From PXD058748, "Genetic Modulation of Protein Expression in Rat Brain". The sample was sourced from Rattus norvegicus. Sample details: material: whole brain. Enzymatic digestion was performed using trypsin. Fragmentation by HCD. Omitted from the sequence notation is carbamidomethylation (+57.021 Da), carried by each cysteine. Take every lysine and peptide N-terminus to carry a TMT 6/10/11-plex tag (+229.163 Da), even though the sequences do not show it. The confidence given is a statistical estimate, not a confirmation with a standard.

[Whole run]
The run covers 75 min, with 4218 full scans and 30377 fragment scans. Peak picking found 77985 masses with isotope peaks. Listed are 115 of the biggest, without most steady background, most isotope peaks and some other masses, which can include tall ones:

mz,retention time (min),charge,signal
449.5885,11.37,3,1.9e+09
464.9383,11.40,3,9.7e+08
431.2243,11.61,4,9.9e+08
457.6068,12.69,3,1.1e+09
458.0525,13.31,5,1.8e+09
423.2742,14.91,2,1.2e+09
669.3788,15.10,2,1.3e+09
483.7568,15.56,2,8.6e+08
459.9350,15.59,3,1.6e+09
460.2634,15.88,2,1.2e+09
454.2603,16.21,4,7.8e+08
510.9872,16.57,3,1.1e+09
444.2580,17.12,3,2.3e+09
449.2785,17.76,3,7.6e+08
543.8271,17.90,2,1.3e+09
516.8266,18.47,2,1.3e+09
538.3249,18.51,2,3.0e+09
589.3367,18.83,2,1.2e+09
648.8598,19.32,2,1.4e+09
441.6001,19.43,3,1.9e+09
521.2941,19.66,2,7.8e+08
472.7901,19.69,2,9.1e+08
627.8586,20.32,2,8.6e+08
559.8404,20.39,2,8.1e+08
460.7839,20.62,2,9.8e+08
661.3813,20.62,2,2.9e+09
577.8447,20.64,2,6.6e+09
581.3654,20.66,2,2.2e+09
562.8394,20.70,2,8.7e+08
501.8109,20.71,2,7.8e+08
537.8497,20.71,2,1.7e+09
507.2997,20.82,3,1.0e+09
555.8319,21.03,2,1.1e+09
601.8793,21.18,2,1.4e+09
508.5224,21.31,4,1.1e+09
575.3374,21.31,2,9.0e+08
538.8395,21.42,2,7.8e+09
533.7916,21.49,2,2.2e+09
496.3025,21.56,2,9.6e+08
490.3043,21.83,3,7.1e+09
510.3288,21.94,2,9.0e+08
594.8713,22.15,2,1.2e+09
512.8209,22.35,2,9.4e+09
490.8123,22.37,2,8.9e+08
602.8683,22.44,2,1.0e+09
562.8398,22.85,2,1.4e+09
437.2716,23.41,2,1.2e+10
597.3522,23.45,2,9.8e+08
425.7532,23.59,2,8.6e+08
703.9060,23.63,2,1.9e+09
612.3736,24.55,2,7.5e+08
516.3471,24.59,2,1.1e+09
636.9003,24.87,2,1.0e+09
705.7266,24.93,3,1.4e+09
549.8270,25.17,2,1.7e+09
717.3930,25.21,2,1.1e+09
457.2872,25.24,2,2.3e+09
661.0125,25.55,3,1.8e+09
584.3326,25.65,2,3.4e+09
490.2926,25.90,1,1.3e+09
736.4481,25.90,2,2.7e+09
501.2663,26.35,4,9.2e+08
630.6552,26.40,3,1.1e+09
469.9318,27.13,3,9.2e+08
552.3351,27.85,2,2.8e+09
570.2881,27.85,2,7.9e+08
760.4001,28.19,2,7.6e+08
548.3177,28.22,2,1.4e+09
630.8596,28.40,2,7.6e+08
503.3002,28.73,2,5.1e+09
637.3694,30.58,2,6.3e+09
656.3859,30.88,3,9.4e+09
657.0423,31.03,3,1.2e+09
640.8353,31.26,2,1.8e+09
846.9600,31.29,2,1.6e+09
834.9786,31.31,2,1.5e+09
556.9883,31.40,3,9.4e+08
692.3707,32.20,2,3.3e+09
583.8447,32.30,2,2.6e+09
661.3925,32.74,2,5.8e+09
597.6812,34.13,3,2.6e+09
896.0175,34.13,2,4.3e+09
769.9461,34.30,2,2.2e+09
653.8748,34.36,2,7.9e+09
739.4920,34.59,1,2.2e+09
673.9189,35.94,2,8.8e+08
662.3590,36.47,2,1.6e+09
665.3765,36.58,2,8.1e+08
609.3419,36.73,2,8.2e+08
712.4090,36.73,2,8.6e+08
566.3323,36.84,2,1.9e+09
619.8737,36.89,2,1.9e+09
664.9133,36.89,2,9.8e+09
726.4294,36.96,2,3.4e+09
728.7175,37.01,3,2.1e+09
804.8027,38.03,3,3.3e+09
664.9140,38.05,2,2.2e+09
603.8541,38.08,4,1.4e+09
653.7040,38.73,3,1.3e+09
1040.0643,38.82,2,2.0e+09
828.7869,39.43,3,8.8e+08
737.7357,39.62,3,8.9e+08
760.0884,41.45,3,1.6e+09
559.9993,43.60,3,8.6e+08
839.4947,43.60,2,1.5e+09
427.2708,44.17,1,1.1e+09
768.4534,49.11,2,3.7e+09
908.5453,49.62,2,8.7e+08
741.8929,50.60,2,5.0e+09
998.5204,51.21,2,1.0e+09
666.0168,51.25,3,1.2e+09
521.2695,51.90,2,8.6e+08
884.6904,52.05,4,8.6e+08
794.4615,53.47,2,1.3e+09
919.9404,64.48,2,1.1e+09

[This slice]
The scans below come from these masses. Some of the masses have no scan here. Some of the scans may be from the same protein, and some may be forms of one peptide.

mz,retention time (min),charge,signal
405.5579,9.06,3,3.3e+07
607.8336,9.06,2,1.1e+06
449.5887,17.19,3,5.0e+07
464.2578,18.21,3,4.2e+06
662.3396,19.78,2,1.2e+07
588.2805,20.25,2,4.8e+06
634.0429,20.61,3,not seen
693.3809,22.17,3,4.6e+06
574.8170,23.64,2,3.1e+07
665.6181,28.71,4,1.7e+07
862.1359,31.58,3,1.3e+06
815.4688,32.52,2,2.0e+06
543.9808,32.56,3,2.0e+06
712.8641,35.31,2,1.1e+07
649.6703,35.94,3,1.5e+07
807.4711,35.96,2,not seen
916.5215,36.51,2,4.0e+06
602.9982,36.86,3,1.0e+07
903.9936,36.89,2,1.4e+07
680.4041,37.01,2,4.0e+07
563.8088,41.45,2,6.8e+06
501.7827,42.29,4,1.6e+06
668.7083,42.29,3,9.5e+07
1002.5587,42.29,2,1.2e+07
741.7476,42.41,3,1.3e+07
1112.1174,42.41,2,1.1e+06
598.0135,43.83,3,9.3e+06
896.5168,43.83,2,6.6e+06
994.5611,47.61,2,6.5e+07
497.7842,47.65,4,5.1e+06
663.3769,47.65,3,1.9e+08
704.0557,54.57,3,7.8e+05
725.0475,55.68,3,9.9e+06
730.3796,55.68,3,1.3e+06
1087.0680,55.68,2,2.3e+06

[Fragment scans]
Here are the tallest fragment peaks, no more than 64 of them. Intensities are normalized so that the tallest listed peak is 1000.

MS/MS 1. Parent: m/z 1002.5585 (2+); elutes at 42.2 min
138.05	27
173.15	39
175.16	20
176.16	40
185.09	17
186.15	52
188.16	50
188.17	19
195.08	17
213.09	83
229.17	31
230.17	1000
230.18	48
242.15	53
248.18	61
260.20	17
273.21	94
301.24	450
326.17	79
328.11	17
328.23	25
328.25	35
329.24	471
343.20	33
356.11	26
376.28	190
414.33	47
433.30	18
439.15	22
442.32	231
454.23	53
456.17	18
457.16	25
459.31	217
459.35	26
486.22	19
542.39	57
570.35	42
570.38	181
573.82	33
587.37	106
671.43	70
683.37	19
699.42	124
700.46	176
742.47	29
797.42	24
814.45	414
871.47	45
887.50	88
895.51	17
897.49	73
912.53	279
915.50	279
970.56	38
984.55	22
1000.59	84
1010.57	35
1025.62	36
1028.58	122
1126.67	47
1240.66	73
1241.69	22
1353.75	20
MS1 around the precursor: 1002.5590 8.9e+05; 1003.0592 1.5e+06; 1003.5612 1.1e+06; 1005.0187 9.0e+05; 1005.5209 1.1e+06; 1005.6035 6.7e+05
Peak assignments: 376.28 y(1), 329.24 b(1), 442.32 b(2), 570.38 b(3), 699.42 b(4), 814.45 b(5), 915.50 b(6), 1028.58 b(7), 1240.66 b(9), 1353.75 b(10), 459.31 y(2)-64, 587.37 y(3)-64, 700.46 y(4)-64, 912.53 y(6)-64, 1025.62 y(7)-64, 1126.67 y(8)-64, 1241.69 y(9)-64, 797.42 b(5)-17, 897.49 b(6)-18, 1010.57 b(7)-18, 301.24 a(1), 414.33 a(2), 542.39 a(3), 671.43 a(4), 887.50 a(6), 1000.59 a(7), 970.56 precursor-64^2+, 185.09 PD-28 internal, 213.09 PD internal, 242.15 LQ internal, 326.17 LPD internal, 454.23 PDLQ internal, 486.22 LQED internal, 230.17 intact tag
Rank 1: VLQEDTLPDLQM(ox)K
ID confidence: 0.99
Other contenders: none

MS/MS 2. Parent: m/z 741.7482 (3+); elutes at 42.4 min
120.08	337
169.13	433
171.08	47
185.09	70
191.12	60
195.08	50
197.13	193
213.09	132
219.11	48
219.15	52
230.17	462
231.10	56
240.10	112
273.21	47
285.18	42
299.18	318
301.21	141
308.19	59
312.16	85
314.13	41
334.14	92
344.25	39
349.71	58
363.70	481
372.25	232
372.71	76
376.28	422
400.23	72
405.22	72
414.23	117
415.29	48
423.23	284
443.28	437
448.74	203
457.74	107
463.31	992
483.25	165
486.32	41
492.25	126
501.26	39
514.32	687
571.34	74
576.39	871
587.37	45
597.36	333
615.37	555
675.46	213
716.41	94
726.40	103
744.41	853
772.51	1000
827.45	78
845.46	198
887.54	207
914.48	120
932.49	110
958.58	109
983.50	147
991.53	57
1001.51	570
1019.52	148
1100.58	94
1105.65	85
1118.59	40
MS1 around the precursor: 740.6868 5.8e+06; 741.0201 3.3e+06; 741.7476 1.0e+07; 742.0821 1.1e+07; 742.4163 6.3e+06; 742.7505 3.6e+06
Peak assignments: 376.28 y(1), 463.31 y(2), 576.39 y(3), 675.46 y(4), 772.51 y(5), 887.54 y(6), 958.58 y(7), 1105.65 y(8), 301.21 b(1), 372.25 b(2), 443.28 b(3), 514.32 b(4), 615.37 b(5), 744.41 b(6), 845.46 b(7), 932.49 b(8), 1019.52 b(9), 1118.59 b(10), 597.36 b(5)-18, 726.40 b(6)-18, 827.45 b(7)-18, 914.48 b(8)-18, 1001.51 b(9)-18, 1100.58 b(10)-18, 273.21 a(1), 344.25 a(2), 415.29 a(3), 486.32 a(4), 587.37 a(5), 716.41 a(6), 991.53 a(9), 169.13 PV-28 internal, 185.09 DP-28 internal, 191.12 FA-28 internal, 197.13 PV internal, 213.09 DP internal, 219.11 FA internal, 231.10 TE internal, 312.16 DPV internal, 334.14 FAD internal, 120.08 immonium F, 230.17 intact tag
Rank 1: AAAATETSSVFADPVISK
ID confidence: 0.99
Other contenders: none

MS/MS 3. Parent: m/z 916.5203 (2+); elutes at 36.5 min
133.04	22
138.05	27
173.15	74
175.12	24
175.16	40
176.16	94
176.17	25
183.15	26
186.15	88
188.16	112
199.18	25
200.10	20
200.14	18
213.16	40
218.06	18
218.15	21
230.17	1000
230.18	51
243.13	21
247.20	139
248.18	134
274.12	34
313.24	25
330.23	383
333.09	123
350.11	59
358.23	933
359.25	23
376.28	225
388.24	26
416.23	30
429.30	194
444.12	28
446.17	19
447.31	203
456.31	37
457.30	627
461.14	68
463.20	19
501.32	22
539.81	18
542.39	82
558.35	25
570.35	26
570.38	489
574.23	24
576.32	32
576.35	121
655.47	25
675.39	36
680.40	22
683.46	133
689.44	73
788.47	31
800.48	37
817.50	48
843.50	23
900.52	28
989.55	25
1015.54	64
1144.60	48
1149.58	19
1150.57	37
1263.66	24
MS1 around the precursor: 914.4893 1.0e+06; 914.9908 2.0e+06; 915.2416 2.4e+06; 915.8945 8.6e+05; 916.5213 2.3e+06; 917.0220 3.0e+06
Peak assignments: 376.28 y(1), 447.31 y(2), 576.35 y(3), 689.44 y(4), 817.50 y(5), 989.55 y(7), 1149.58 y(8), 358.23 b(1), 457.30 b(2), 570.38 b(3), 683.46 b(4), 843.50 b(5), 900.52 b(6), 1015.54 b(7), 359.25 y(1)-17, 558.35 y(3)-18, 800.48 y(5)-17, 330.23 a(1), 429.30 a(2), 542.39 a(3), 655.47 a(4), 213.16 VL internal, 218.06 CG internal, 243.13 LE internal, 274.12 IC internal, 333.09 CGD internal, 446.17 ICGD internal, 461.14 CGDQ internal, 133.04 immonium C(cam), 230.17 intact tag
Rank 1: QVLICGDQLEAK
ID confidence: 0.99
Other contenders: none

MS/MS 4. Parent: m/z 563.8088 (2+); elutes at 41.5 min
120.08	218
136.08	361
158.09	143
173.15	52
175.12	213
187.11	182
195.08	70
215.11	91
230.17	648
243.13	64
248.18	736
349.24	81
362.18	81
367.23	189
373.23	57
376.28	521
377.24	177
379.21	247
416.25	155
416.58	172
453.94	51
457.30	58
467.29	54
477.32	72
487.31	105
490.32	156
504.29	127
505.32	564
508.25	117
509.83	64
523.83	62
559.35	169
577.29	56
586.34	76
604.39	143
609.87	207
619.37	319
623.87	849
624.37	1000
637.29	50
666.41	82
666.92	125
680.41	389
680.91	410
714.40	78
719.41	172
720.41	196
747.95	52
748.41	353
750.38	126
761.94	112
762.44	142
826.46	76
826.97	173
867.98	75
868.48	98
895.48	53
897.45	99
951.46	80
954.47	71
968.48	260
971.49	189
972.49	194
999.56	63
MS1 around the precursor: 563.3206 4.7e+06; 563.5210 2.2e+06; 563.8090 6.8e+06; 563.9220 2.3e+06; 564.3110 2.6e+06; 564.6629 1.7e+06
Peak assignments: 175.12 y(1), 379.21 y(3), 508.25 y(4), 637.29 y(5), 750.38 y(6), 377.24 b(1), 490.32 b(2), 619.37 b(3), 748.41 b(4), 895.48 b(5), 158.09 y(1)-17, 215.11 y(2)-17, 362.18 y(3)-17, 349.24 a(1), 720.41 a(4), 120.08 immonium F, 230.17 intact tag
Rank 1: FLEEFGR
ID confidence: 0.99
Other contenders: none

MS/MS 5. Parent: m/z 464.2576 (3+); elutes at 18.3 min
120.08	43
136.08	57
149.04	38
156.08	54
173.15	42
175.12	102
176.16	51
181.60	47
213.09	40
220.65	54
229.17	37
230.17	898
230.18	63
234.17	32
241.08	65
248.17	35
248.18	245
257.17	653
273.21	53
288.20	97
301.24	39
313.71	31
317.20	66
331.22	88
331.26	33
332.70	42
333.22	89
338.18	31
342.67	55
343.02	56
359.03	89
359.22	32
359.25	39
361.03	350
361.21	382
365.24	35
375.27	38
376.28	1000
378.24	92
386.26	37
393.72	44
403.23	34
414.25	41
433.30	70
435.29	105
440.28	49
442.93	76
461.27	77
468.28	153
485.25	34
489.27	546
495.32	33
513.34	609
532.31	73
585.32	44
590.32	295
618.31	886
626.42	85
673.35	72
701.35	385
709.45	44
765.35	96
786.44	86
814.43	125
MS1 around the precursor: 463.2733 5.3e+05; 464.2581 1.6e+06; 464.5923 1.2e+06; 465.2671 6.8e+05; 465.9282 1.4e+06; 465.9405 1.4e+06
Peak assignments: 376.28 y(1), 513.34 y(2), 257.17 y(2)^2+, 626.42 y(3), 313.71 y(3)^2+, 361.21 b(1), 489.27 b(2), 618.31 b(3), 765.35 b(4), 359.25 y(1)-17, 495.32 y(2)-18, 709.45 y(4)-64, 701.35 b(4)-64, 814.43 b(5)-64, 333.22 a(1), 461.27 a(2), 590.32 a(3), 442.93 precursor-64^3+, 230.17 intact tag
Rank 1: MQEM(ox)LHK
ID confidence: 0.99
Other contenders: none

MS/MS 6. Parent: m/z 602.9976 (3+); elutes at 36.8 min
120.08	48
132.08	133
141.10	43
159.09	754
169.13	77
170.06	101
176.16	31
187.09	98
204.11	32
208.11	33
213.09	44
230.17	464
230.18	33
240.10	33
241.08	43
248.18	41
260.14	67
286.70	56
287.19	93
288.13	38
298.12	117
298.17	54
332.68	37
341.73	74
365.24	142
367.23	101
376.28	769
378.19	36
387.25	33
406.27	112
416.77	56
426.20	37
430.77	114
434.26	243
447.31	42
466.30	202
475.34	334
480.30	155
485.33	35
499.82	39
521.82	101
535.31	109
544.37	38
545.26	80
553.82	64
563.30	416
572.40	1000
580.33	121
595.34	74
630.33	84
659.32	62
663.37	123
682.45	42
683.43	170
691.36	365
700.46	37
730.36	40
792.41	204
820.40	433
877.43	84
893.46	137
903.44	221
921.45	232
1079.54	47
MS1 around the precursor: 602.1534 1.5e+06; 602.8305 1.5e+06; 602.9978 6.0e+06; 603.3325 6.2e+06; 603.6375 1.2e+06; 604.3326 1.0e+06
Peak assignments: 376.28 y(1), 475.34 y(2), 572.40 y(3), 286.70 y(3)^2+, 700.46 y(4), 287.19 b(1), 434.26 b(2), 563.30 b(3), 691.36 b(4), 820.40 b(5), 921.45 b(6), 682.45 y(4)-18, 683.43 y(4)-17, 903.44 b(6)-18, 406.27 a(2), 535.31 a(3), 663.37 a(4), 792.41 a(5), 893.46 a(6), 260.14 TW-28 internal, 288.13 TW internal, 120.08 immonium F, 159.09 immonium W, 230.17 intact tag
Rank 1: GFEQETWQPVK
ID confidence: 0.99
Other contenders: none

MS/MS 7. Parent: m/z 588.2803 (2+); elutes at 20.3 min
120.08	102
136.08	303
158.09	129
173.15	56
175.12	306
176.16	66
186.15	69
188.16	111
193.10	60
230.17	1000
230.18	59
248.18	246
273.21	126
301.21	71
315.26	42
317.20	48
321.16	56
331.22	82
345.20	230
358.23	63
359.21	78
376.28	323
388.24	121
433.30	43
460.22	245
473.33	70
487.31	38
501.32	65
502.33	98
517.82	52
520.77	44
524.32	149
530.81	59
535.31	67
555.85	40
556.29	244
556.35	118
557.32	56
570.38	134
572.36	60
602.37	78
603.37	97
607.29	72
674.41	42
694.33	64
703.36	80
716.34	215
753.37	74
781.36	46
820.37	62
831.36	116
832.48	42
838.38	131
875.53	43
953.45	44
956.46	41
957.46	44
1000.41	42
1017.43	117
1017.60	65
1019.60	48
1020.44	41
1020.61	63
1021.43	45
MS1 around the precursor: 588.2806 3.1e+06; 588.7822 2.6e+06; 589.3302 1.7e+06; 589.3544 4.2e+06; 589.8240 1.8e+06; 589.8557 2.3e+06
Peak assignments: 175.12 y(1), 716.34 y(6), 831.36 y(7), 345.20 b(1), 460.22 b(2), 607.29 b(3), 694.33 b(4), 781.36 b(5), 838.38 b(6), 158.09 y(1)-17, 321.16 y(2)-17, 820.37 b(6)-18, 317.20 a(1), 753.37 a(5), 120.08 immonium F, 136.08 immonium Y, 230.17 intact tag
Rank 1: DDFSSGYR
ID confidence: 0.99
Other contenders: none

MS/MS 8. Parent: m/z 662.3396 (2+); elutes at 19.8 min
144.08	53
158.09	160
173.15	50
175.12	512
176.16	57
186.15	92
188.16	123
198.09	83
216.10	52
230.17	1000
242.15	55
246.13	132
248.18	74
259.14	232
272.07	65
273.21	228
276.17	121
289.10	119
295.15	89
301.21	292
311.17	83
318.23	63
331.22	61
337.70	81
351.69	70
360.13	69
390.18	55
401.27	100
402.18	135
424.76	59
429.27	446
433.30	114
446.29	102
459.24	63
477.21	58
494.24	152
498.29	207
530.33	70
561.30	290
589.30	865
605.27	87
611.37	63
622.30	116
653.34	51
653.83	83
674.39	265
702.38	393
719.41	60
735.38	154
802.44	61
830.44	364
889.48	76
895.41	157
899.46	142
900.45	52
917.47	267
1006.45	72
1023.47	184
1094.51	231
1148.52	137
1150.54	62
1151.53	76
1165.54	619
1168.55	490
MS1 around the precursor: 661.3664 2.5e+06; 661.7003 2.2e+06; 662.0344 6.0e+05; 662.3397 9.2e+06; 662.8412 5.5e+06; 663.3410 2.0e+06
Peak assignments: 175.12 y(1), 276.17 y(2), 494.24 y(4), 622.30 y(5), 735.38 y(6), 895.41 y(7), 1023.47 y(8), 301.21 b(1), 429.27 b(2), 589.30 b(3), 702.38 b(4), 830.44 b(5), 917.47 b(6), 158.09 y(1)-17, 259.14 y(2)-17, 390.18 y(3)-17, 477.21 y(4)-17, 605.27 y(5)-17, 1006.45 y(8)-17, 899.46 b(6)-18, 900.45 b(6)-17, 273.21 a(1), 401.27 a(2), 561.30 a(3), 674.39 a(4), 802.44 a(5), 889.48 a(6), 653.34 precursor-18^2+, 653.83 precursor-17^2+, 198.09 QS-18 internal, 216.10 QS internal, 242.15 IQ internal, 289.10 QC internal, 402.18 QCI internal, 230.17 intact tag
Rank 1: AQCIQSMTR
ID confidence: 0.99
Other contenders: none

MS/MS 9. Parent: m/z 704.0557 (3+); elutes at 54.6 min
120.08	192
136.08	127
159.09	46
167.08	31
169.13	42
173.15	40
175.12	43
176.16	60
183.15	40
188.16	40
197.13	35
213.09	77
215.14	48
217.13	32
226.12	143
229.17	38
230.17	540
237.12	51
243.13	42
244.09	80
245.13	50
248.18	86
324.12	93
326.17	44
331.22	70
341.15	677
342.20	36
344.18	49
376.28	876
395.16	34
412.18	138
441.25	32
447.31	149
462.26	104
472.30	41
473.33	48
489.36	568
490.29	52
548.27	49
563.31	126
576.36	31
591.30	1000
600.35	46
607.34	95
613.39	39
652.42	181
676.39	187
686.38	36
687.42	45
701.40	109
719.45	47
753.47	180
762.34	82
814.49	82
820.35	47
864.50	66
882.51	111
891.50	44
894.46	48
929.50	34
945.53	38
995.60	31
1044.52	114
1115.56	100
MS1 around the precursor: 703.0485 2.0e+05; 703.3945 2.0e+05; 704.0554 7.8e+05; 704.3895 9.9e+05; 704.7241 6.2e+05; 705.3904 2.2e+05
Peak assignments: 376.28 y(1), 489.36 y(2), 652.42 y(3), 753.47 y(4), 882.51 y(5), 995.60 y(6), 331.22 b(1), 462.26 b(2), 591.30 b(3), 929.50 b(6), 1044.52 b(7), 1115.56 b(8), 864.50 y(5)-18, 686.38 b(4)-18, 563.31 a(3), 215.14 EI-28 internal, 226.12 PQ internal, 243.13 EI internal, 244.09 QD internal, 326.17 LET-18 internal, 341.15 PQD internal, 344.18 LET internal, 412.18 PQDA internal, 136.08 immonium Y, 230.17 intact tag
Rank 1: TMEIPQDALETYLK
ID confidence: 0.99
Other contenders: none

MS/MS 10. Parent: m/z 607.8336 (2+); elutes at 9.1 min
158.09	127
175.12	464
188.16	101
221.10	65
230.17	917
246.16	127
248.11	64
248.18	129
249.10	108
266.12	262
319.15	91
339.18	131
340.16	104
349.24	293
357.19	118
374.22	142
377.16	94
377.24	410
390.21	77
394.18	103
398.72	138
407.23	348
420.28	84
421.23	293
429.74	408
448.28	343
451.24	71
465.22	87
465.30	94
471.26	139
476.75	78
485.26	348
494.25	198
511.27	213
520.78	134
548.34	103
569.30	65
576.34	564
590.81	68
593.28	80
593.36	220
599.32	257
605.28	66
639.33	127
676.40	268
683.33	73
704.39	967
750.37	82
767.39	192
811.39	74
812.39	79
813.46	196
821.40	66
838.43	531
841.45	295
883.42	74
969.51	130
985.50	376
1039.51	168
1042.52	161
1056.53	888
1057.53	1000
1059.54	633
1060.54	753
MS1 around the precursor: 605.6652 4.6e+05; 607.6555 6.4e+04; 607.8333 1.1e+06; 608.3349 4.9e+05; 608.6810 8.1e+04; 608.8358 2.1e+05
Peak assignments: 175.12 y(1), 246.16 y(2), 374.22 y(3), 511.27 y(4), 639.33 y(5), 767.39 y(6), 838.43 y(7), 377.24 b(1), 448.28 b(2), 576.34 b(3), 704.39 b(4), 841.45 b(5), 421.23 b(5)^2+, 969.51 b(6), 485.26 b(6)^2+, 520.78 b(7)^2+, 158.09 y(1)-17, 357.19 y(3)-17, 494.25 y(4)-17, 750.37 y(6)-17, 821.40 y(7)-17, 476.75 b(6)-17^2+, 349.24 a(1), 420.28 a(2), 548.34 a(3), 676.40 a(4), 813.46 a(5), 599.32 precursor-17^2+, 266.12 QH internal, 394.18 QQH internal, 465.22 AQQH internal, 230.17 intact tag
Rank 1: FAQQHQAR
ID confidence: 0.99
Other contenders: none

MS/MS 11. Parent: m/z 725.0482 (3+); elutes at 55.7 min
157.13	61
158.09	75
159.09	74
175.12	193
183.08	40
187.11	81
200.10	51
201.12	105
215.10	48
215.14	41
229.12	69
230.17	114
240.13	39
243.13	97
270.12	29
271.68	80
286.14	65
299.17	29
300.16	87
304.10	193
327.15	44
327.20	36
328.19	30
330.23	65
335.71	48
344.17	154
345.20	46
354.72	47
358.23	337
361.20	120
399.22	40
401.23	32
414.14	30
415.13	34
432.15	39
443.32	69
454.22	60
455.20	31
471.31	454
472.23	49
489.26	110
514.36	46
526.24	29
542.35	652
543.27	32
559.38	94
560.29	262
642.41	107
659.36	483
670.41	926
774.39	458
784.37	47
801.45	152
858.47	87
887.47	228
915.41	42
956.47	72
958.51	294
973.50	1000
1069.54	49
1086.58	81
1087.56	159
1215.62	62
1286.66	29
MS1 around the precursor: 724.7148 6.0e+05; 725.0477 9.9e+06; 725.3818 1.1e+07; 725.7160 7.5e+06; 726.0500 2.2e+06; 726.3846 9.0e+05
Peak assignments: 175.12 y(1), 361.20 y(2), 489.26 y(3), 560.29 y(4), 659.36 y(5), 774.39 y(6), 887.47 y(7), 958.51 y(8), 1087.56 y(9), 358.23 b(1), 471.31 b(2), 542.35 b(3), 670.41 b(4), 801.45 b(5), 858.47 b(6), 973.50 b(7), 1086.58 b(8), 1215.62 b(9), 1286.66 b(10), 158.09 y(1)-17, 344.17 y(2)-17, 472.23 y(3)-17, 543.27 y(4)-17, 956.47 b(7)-17, 330.23 a(1), 443.32 a(2), 514.36 a(3), 642.41 a(4), 187.11 DV-28 internal, 200.10 AQ internal, 201.12 DL-28 internal, 215.10 DV internal, 215.14 LE-28 internal, 229.12 DL internal, 243.13 LE internal, 286.14 GDL internal, 299.17 VAQ internal, 300.16 AID internal, 304.10 MGD internal, 328.19 IDV internal, 399.22 AIDV internal, 432.15 QMGD internal, 159.09 immonium W, 230.17 intact tag
Rank 1: QLAQMGDLEAIDVAQWR
ID confidence: 0.99
Other contenders: none

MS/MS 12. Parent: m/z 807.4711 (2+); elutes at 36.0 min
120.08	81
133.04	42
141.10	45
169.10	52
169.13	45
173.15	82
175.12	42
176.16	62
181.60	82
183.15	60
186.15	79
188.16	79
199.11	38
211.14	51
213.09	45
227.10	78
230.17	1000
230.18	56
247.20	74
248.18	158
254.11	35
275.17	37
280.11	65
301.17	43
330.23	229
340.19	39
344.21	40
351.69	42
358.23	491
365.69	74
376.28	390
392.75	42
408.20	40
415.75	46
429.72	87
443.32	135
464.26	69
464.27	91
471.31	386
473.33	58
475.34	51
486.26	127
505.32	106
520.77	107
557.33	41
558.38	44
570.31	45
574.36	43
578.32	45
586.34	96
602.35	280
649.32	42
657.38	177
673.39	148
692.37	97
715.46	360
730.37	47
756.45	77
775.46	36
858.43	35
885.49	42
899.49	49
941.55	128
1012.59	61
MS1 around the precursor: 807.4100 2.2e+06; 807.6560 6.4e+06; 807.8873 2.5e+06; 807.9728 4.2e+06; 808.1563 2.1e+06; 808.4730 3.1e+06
Peak assignments: 376.28 y(1), 505.32 y(2), 715.46 y(4), 941.55 y(6), 1012.59 y(7), 358.23 b(1), 471.31 b(2), 602.35 b(3), 673.39 b(4), 899.49 b(6), 330.23 a(1), 443.32 a(2), 574.36 a(3), 141.10 AP-28 internal, 169.10 AP internal, 183.15 PL-28 internal, 199.11 PE-28 internal, 211.14 PL internal, 227.10 PE internal, 340.19 EPL internal, 230.17 intact tag
Rank 1: QLMAPEPLEK
ID confidence: 0.99
Other contenders: none

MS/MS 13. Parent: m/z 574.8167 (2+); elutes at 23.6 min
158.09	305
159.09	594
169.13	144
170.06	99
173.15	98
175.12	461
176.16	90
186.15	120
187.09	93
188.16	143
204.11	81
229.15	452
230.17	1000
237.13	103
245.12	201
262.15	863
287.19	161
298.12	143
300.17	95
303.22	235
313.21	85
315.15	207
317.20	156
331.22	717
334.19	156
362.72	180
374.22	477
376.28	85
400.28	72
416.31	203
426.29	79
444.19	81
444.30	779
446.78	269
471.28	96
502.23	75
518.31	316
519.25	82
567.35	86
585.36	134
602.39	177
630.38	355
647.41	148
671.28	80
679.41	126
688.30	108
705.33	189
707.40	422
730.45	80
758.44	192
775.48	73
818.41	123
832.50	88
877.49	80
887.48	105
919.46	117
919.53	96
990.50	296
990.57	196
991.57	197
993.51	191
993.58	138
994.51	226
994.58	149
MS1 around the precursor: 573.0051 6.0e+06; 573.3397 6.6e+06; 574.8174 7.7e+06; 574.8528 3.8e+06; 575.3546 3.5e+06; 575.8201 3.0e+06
Peak assignments: 175.12 y(1), 262.15 y(2), 519.25 y(4), 705.33 y(5), 818.41 y(6), 331.22 b(1), 444.30 b(2), 630.38 b(3), 758.44 b(4), 887.48 b(5), 158.09 y(1)-17, 245.12 y(2)-17, 502.23 y(4)-17, 688.30 y(5)-17, 426.29 b(2)-18, 303.22 a(1), 416.31 a(2), 602.39 a(3), 730.45 a(4), 300.17 IW internal, 315.15 WQ internal, 444.19 WQE internal, 159.09 immonium W, 230.17 intact tag
Rank 1: TIWQESR
ID confidence: 0.99
Other contenders: none

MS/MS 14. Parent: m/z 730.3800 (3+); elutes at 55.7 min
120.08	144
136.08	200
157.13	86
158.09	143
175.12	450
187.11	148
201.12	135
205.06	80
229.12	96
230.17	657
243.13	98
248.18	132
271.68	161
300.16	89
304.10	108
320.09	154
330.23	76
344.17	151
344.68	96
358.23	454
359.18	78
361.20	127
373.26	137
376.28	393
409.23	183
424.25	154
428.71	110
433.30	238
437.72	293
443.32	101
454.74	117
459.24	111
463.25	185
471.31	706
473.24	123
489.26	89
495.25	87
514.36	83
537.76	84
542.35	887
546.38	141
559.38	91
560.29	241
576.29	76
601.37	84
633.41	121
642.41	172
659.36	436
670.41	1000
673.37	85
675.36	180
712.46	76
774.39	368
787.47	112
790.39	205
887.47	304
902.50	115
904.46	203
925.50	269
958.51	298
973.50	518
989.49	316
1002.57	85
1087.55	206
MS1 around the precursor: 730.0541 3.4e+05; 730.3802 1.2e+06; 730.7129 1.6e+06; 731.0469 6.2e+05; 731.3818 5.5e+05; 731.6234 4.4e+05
Against scan 11, this peptide measures about 16.00 Da heavier. The peaks in common include scan 11's y(2), y(3), y(4), y(5), y(6), y(7), y(8) and y(9). Shifted by that mass: that scan's b(7) to 989.49.
Peak assignments: 175.12 y(1), 361.20 y(2), 489.26 y(3), 560.29 y(4), 659.36 y(5), 774.39 y(6), 887.47 y(7), 958.51 y(8), 1087.55 y(9), 358.23 b(1), 471.31 b(2), 542.35 b(3), 670.41 b(4), 989.49 b(7), 158.09 y(1)-17, 344.17 y(2)-17, 925.50 b(7)-64, 330.23 a(1), 443.32 a(2), 514.36 a(3), 642.41 a(4), 201.12 DL-28 internal, 205.06 M(ox)G internal, 229.12 DL internal, 243.13 LE internal, 300.16 AID internal, 320.09 M(ox)GD internal, 230.17 intact tag
Rank 1: QLAQM(ox)GDLEAIDVAQWR
ID confidence: 0.99
Other contenders: none
Further peaks fit a co-eluting peptide: GHYTEGAELVDSVLDVVR (3+, m/z 730.05): 373.26 y(3), 424.25 b(2), 601.37 y(5), 787.47 y(7), 902.50 y(8)

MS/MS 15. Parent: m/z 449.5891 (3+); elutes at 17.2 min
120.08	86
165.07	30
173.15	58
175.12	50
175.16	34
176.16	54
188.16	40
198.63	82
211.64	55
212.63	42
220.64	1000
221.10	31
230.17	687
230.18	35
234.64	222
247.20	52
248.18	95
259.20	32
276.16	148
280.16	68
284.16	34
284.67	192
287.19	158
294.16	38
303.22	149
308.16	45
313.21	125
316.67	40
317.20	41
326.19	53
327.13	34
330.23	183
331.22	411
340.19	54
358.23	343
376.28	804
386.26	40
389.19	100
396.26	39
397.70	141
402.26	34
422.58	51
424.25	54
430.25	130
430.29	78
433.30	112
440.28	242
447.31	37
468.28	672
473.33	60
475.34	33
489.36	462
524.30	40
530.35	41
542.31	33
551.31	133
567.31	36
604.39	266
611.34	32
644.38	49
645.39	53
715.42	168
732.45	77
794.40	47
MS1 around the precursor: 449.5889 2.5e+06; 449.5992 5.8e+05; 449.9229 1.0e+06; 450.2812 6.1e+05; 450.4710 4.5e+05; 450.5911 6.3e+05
Peak assignments: 376.28 y(1), 489.36 y(2), 604.39 y(3), 732.45 y(4), 331.22 b(1), 468.28 b(2), 234.64 b(2)^2+, 308.16 b(3)^2+, 715.42 y(4)-17, 551.31 b(3)-64, 794.40 b(5)-64, 303.22 a(1), 440.28 a(2), 230.17 intact tag
Rank 1: THM(ox)QDLK
ID confidence: 0.99
Other contenders: none

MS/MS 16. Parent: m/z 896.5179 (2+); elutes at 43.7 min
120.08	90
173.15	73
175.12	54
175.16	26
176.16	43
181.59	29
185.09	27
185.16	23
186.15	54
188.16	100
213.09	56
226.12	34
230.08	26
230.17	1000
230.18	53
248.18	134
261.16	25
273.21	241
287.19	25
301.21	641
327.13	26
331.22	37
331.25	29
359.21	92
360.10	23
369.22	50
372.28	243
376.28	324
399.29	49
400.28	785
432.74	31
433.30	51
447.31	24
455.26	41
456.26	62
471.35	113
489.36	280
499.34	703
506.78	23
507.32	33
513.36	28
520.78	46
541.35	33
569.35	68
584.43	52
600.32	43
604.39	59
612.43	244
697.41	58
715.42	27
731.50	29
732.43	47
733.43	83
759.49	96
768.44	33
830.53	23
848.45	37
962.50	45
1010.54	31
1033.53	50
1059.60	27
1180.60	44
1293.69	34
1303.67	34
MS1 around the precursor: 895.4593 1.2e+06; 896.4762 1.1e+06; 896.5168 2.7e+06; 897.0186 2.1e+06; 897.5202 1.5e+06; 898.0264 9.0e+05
Peak assignments: 376.28 y(1), 489.36 y(2), 604.39 y(3), 733.43 y(4), 848.45 y(5), 962.50 y(6), 1033.53 y(7), 1180.60 y(8), 1293.69 y(9), 301.21 b(1), 400.28 b(2), 499.34 b(3), 612.43 b(4), 759.49 b(5), 830.53 b(6), 1059.60 b(8), 1303.67 b(10), 715.42 y(4)-18, 273.21 a(1), 372.28 a(2), 471.35 a(3), 584.43 a(4), 731.50 a(5), 230.08 ND internal, 261.16 IF internal, 360.10 DED internal, 120.08 immonium F, 230.17 intact tag
Rank 1: AVVIFANDEDIK
ID confidence: 0.99
Other contenders: none

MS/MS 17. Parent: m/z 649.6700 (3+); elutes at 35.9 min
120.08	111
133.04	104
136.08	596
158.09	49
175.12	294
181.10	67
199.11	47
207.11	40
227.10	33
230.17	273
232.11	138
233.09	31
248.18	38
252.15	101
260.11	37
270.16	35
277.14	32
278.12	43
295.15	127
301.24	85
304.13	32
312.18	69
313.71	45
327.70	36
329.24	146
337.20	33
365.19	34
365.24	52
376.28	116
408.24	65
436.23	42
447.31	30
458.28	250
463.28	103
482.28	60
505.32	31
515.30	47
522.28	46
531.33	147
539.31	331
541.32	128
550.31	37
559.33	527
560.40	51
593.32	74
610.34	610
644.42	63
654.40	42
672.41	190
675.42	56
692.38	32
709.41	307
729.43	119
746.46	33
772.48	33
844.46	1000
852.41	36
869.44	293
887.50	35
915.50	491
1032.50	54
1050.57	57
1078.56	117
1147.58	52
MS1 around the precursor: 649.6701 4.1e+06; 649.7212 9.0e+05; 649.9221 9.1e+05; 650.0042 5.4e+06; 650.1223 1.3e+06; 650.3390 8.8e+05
Peak assignments: 175.12 y(1), 312.18 y(2), 482.28 y(4), 539.31 y(5), 270.16 y(5)^2+, 610.34 y(6), 709.41 y(7), 869.44 y(8), 1032.50 y(9), 329.24 b(1), 458.28 b(2), 559.33 b(3), 672.41 b(4), 729.43 b(5), 844.46 b(6), 915.50 b(7), 1078.56 b(8), 158.09 y(1)-17, 295.15 y(2)-17, 408.24 y(3)-17, 522.28 y(5)-17, 593.32 y(6)-17, 692.38 y(7)-17, 852.41 y(8)-17, 541.32 b(3)-18, 654.40 b(4)-18, 301.24 a(1), 531.33 a(3), 644.42 a(4), 887.50 a(7), 1050.57 a(8), 232.11 CV-28 internal, 260.11 CV internal, 365.19 GGLH internal, 133.04 immonium C(cam), 136.08 immonium Y, 230.17 intact tag
Rank 1: VETIGDAYCVAGGLHR
ID confidence: 0.99
Other contenders: none

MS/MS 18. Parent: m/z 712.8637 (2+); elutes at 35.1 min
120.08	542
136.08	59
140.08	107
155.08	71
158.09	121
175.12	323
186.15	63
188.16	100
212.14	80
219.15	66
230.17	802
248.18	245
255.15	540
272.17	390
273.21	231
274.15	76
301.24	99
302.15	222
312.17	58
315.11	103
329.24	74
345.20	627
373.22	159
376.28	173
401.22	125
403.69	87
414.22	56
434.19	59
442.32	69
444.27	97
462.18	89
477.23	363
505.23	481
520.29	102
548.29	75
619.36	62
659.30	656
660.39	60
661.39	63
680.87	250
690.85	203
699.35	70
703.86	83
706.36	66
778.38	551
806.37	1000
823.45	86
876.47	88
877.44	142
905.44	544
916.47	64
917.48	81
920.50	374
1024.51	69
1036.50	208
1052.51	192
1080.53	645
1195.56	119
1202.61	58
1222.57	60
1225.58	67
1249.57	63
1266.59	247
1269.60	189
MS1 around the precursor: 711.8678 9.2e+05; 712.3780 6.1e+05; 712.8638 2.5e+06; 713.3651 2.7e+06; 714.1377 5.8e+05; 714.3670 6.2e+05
Peak assignments: 175.12 y(1), 272.17 y(2), 373.22 y(3), 520.29 y(4), 619.36 y(5), 823.45 y(7), 920.50 y(8), 1080.53 y(9), 345.20 b(1), 505.23 b(2), 659.30 b(4), 806.37 b(5), 905.44 b(6), 1052.51 b(7), 158.09 y(1)-17, 255.15 y(2)-17, 477.23 a(2), 778.38 a(5), 877.44 a(6), 1024.51 a(7), 703.86 precursor-18^2+, 155.08 PG internal, 302.15 PGF internal, 315.11 CPG internal, 401.22 PGFV internal, 462.18 CPGF internal, 548.29 PGFVF internal, 120.08 immonium F, 230.17 intact tag
Rank 1: DCPGFVFTPR
ID confidence: 0.99
Other contenders: none

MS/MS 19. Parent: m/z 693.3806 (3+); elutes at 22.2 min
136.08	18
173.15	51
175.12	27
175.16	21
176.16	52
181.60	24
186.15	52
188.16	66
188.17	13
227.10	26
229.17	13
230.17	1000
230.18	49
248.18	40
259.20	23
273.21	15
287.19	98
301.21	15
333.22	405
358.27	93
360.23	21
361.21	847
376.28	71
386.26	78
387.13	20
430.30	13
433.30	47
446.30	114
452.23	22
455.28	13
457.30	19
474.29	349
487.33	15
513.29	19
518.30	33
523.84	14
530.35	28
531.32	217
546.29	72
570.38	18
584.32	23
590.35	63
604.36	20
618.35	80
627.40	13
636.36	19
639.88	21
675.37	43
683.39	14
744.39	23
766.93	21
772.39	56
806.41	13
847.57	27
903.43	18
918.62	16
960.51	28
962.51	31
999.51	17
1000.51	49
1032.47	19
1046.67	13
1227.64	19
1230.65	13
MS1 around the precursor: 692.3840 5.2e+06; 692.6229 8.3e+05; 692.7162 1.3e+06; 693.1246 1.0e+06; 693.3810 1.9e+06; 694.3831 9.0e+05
Peak assignments: 376.28 y(1), 847.57 y(4), 918.62 y(5), 1046.67 y(6), 523.84 y(6)^2+, 766.93 y(10)^2+, 287.19 b(1), 386.26 b(2), 546.29 b(3), 772.39 b(5), 903.43 b(6), 1032.47 b(7), 259.20 a(1), 358.27 a(2), 518.30 a(3), 744.39 a(5), 230.17 intact tag
Rank 1: GVCPEMEQAGGKK
ID confidence: 0.90
Other contenders: none

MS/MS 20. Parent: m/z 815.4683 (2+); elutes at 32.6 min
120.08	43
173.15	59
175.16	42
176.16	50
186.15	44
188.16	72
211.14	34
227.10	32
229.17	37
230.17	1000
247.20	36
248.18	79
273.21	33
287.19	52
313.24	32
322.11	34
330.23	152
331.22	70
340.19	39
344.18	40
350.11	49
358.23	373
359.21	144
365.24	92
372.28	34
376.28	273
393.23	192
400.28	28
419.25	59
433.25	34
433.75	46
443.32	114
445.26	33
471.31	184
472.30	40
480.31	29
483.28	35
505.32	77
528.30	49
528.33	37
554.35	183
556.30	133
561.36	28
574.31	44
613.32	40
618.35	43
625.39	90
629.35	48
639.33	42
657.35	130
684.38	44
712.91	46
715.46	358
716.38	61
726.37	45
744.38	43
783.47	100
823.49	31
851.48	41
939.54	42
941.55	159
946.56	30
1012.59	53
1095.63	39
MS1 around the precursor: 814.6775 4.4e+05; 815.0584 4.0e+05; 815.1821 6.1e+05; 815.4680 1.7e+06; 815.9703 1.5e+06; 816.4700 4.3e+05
Against scan 12, this peptide measures about 15.99 Da heavier. Recurring here: scan 12's b(1), b(2), y(1), y(2), y(4), y(6) and y(7). Moved by the same mass: scan 12's b(3) to 618.35.
Peak assignments: 376.28 y(1), 505.32 y(2), 715.46 y(4), 941.55 y(6), 1012.59 y(7), 358.23 b(1), 471.31 b(2), 618.35 b(3), 1095.63 y(8)-64, 554.35 b(3)-64, 625.39 b(4)-64, 851.48 b(6)-64, 330.23 a(1), 443.32 a(2), 783.47 precursor-64^2+, 340.19 EPL internal, 230.17 intact tag
Rank 1: QLM(ox)APEPLEK
ID confidence: 0.99
Other contenders: none

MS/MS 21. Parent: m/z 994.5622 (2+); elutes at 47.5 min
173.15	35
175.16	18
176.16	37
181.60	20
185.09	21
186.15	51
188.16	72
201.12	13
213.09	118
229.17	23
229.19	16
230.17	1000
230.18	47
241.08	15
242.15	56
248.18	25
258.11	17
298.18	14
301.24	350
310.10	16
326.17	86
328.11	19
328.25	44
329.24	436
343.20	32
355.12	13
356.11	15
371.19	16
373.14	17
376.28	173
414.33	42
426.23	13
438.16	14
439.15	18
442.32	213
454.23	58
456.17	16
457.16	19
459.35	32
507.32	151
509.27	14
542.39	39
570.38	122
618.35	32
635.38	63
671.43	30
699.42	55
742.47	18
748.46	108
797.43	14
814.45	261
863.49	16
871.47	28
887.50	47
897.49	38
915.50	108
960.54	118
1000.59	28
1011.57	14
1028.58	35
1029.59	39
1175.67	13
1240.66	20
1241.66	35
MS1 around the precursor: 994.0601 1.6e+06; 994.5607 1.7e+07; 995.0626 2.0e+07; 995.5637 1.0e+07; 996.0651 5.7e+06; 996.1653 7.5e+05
Compared with scan 1, the neutral mass is about 15.99 Da lighter. The peaks in common include scan 1's b(2), b(3), b(4), b(5), b(6), b(7), b(9) and y(1).
Peak assignments: 376.28 y(1), 507.32 y(2), 635.38 y(3), 748.46 y(4), 863.49 y(5), 960.54 y(6), 329.24 b(1), 442.32 b(2), 570.38 b(3), 699.42 b(4), 814.45 b(5), 915.50 b(6), 1028.58 b(7), 1240.66 b(9), 618.35 y(3)-17, 797.43 b(5)-17, 897.49 b(6)-18, 301.24 a(1), 414.33 a(2), 542.39 a(3), 671.43 a(4), 887.50 a(6), 1000.59 a(7), 185.09 PD-28 internal, 213.09 PD internal, 242.15 LQ internal, 258.11 QE internal, 326.17 LPD internal, 355.12 QED-18 internal, 371.19 LQE internal, 373.14 QED internal, 454.23 PDLQ internal, 230.17 intact tag, 1029.59 b(7) isotope
Rank 1: VLQEDTLPDLQMK
ID confidence: 0.99
Other contenders: none

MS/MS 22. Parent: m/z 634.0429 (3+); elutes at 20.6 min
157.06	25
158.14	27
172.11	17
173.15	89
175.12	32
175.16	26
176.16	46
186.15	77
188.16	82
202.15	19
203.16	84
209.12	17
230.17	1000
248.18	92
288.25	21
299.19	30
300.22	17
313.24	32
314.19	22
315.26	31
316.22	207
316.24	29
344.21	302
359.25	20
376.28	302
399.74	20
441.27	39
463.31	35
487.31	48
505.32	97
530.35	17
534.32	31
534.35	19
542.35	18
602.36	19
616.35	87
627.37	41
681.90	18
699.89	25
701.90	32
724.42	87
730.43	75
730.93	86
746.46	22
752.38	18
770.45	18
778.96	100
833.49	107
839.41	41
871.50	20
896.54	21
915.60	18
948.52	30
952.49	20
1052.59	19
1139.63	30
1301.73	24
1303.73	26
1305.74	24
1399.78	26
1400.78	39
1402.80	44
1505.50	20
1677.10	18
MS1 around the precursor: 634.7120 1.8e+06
Peak assignments: 376.28 y(1), 505.32 y(2), 746.46 y(4), 833.49 y(5), 948.52 y(6), 681.90 y(8)^2+, 730.43 y(9)^2+, 778.96 y(10)^2+, 344.21 b(1), 441.27 b(2), 534.32 b(6)^2+, 359.25 y(1)-17, 487.31 y(2)-18, 616.35 y(3)-17, 770.45 y(10)-17^2+, 316.22 a(1), 627.37 PGKD internal, 724.42 PPGKD internal, 230.17 intact tag, 730.93 y(9)^2+ isotope
Rank 1: NPPGKDSLQEK
ID confidence: 0.99
Other contenders: none

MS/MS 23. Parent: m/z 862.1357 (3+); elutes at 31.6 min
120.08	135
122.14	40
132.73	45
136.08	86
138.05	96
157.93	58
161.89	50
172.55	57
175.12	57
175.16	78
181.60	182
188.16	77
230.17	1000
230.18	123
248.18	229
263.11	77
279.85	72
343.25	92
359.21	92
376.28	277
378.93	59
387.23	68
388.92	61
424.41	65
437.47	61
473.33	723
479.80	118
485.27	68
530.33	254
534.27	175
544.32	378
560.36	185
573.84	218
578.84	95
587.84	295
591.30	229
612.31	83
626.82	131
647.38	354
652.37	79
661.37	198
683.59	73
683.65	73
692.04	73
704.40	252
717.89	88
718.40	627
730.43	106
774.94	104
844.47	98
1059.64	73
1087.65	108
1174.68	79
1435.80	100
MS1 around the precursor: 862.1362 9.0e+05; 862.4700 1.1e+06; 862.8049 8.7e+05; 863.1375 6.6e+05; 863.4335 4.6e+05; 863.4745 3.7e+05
Peak assignments: 376.28 y(1), 473.33 y(2), 560.36 y(3), 343.25 b(1), 479.80 b(4)^2+, 1087.65 b(5), 544.32 b(5)^2+, 1174.68 b(6), 587.84 b(6)^2+, 661.37 b(7)^2+, 1435.80 b(8), 718.40 b(8)^2+, 774.94 b(9)^2+, 730.43 y(5)-64, 844.47 y(6)-64, 578.84 b(6)-18^2+, 652.37 b(7)-18^2+, 1059.64 a(5), 120.08 immonium F, 230.17 intact tag
Rank 1: LKEEESFNIQNSM(ox)SPK
ID confidence: 0.99
Other contenders: none

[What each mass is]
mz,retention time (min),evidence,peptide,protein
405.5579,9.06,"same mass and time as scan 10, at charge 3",FAQQHQAR,Ndufv1
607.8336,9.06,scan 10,FAQQHQAR,Ndufv1
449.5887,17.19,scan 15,THM(ox)QDLK,Septin4 (or a close relative)
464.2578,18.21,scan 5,MQEM(ox)LHK,Septin4
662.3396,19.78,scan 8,AQCIQSMTR,Septin4
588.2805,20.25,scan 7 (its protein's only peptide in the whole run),DDFSSGYR,Eif4h (rests on one peptide)
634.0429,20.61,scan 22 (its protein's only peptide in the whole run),NPPGKDSLQEK,Tmem30a (rests on one peptide)
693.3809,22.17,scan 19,GVCPEMEQAGGKK,Grm7
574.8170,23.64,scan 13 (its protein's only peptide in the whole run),TIWQESR,Plcd1 (rests on one peptide)
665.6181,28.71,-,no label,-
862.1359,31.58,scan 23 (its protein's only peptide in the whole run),LKEEESFNIQNSM(ox)SPK,Cspg5 (rests on one peptide)
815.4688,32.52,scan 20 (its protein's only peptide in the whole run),QLM(ox)APEPLEK,Cox19 (rests on one peptide)
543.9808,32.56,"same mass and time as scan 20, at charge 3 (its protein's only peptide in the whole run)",QLM(ox)APEPLEK,Cox19 (rests on one peptide)
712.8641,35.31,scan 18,DCPGFVFTPR,Gucy1a1
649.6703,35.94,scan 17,VETIGDAYCVAGGLHR,Gucy1a1
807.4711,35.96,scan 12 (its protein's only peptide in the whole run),QLMAPEPLEK,Cox19 (rests on one peptide)
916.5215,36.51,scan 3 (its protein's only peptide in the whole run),QVLICGDQLEAK,Steap3 (rests on one peptide)
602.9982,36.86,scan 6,GFEQETWQPVK,Cadps2
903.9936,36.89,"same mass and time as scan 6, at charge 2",GFEQETWQPVK,Cadps2
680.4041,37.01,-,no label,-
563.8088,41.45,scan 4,FLEEFGR,Acad10
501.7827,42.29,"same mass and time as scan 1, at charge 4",VLQEDTLPDLQM(ox)K,Bsg
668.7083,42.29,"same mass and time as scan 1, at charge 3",VLQEDTLPDLQM(ox)K,Bsg
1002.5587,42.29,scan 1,VLQEDTLPDLQM(ox)K,Bsg
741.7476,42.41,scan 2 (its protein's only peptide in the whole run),AAAATETSSVFADPVISK,Mrps7 (rests on one peptide)
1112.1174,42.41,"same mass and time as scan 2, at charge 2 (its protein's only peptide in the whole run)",AAAATETSSVFADPVISK,Mrps7 (rests on one peptide)
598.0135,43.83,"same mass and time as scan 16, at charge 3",AVVIFANDEDIK,Grm7
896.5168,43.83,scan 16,AVVIFANDEDIK,Grm7
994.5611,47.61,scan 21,VLQEDTLPDLQMK,Bsg
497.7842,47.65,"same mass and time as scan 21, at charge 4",VLQEDTLPDLQMK,Bsg
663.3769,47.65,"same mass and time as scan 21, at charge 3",VLQEDTLPDLQMK,Bsg
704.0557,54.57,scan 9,TMEIPQDALETYLK,Acad10
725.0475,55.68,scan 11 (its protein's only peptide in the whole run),QLAQMGDLEAIDVAQWR,Adprh (rests on one peptide)
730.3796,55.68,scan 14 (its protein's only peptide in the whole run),QLAQM(ox)GDLEAIDVAQWR,Adprh (rests on one peptide)
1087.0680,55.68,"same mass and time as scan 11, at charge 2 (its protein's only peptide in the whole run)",QLAQMGDLEAIDVAQWR,Adprh (rests on one peptide)

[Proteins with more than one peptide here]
- Scans 4 and 9: 2 peptides of Acyl-CoA dehydrogenase family, member 10 (Acad10, A0ABZ3NNP8). These scans cover residues 101-107 and 262-275 of its 1100 residues.
- Scans 5, 8 and 15: 3 peptides of Septin-4 (Septin4, A0A096MJN4). These scans cover residues 371-377, 390-398 and 444-450 of its 459 residues. 1 of the peptides could also come from a close relative.
- Scans 16 and 19: 2 peptides of Metabotropic glutamate receptor 7 (Grm7, P35400). These scans cover residues 282-293 and 435-447 of its 915 residues.
- Scans 17 and 18: 2 peptides of Guanylate cyclase soluble subunit alpha-1 (Gucy1a1, P19686). These scans cover residues 524-539 and 627-636 of its 690 residues.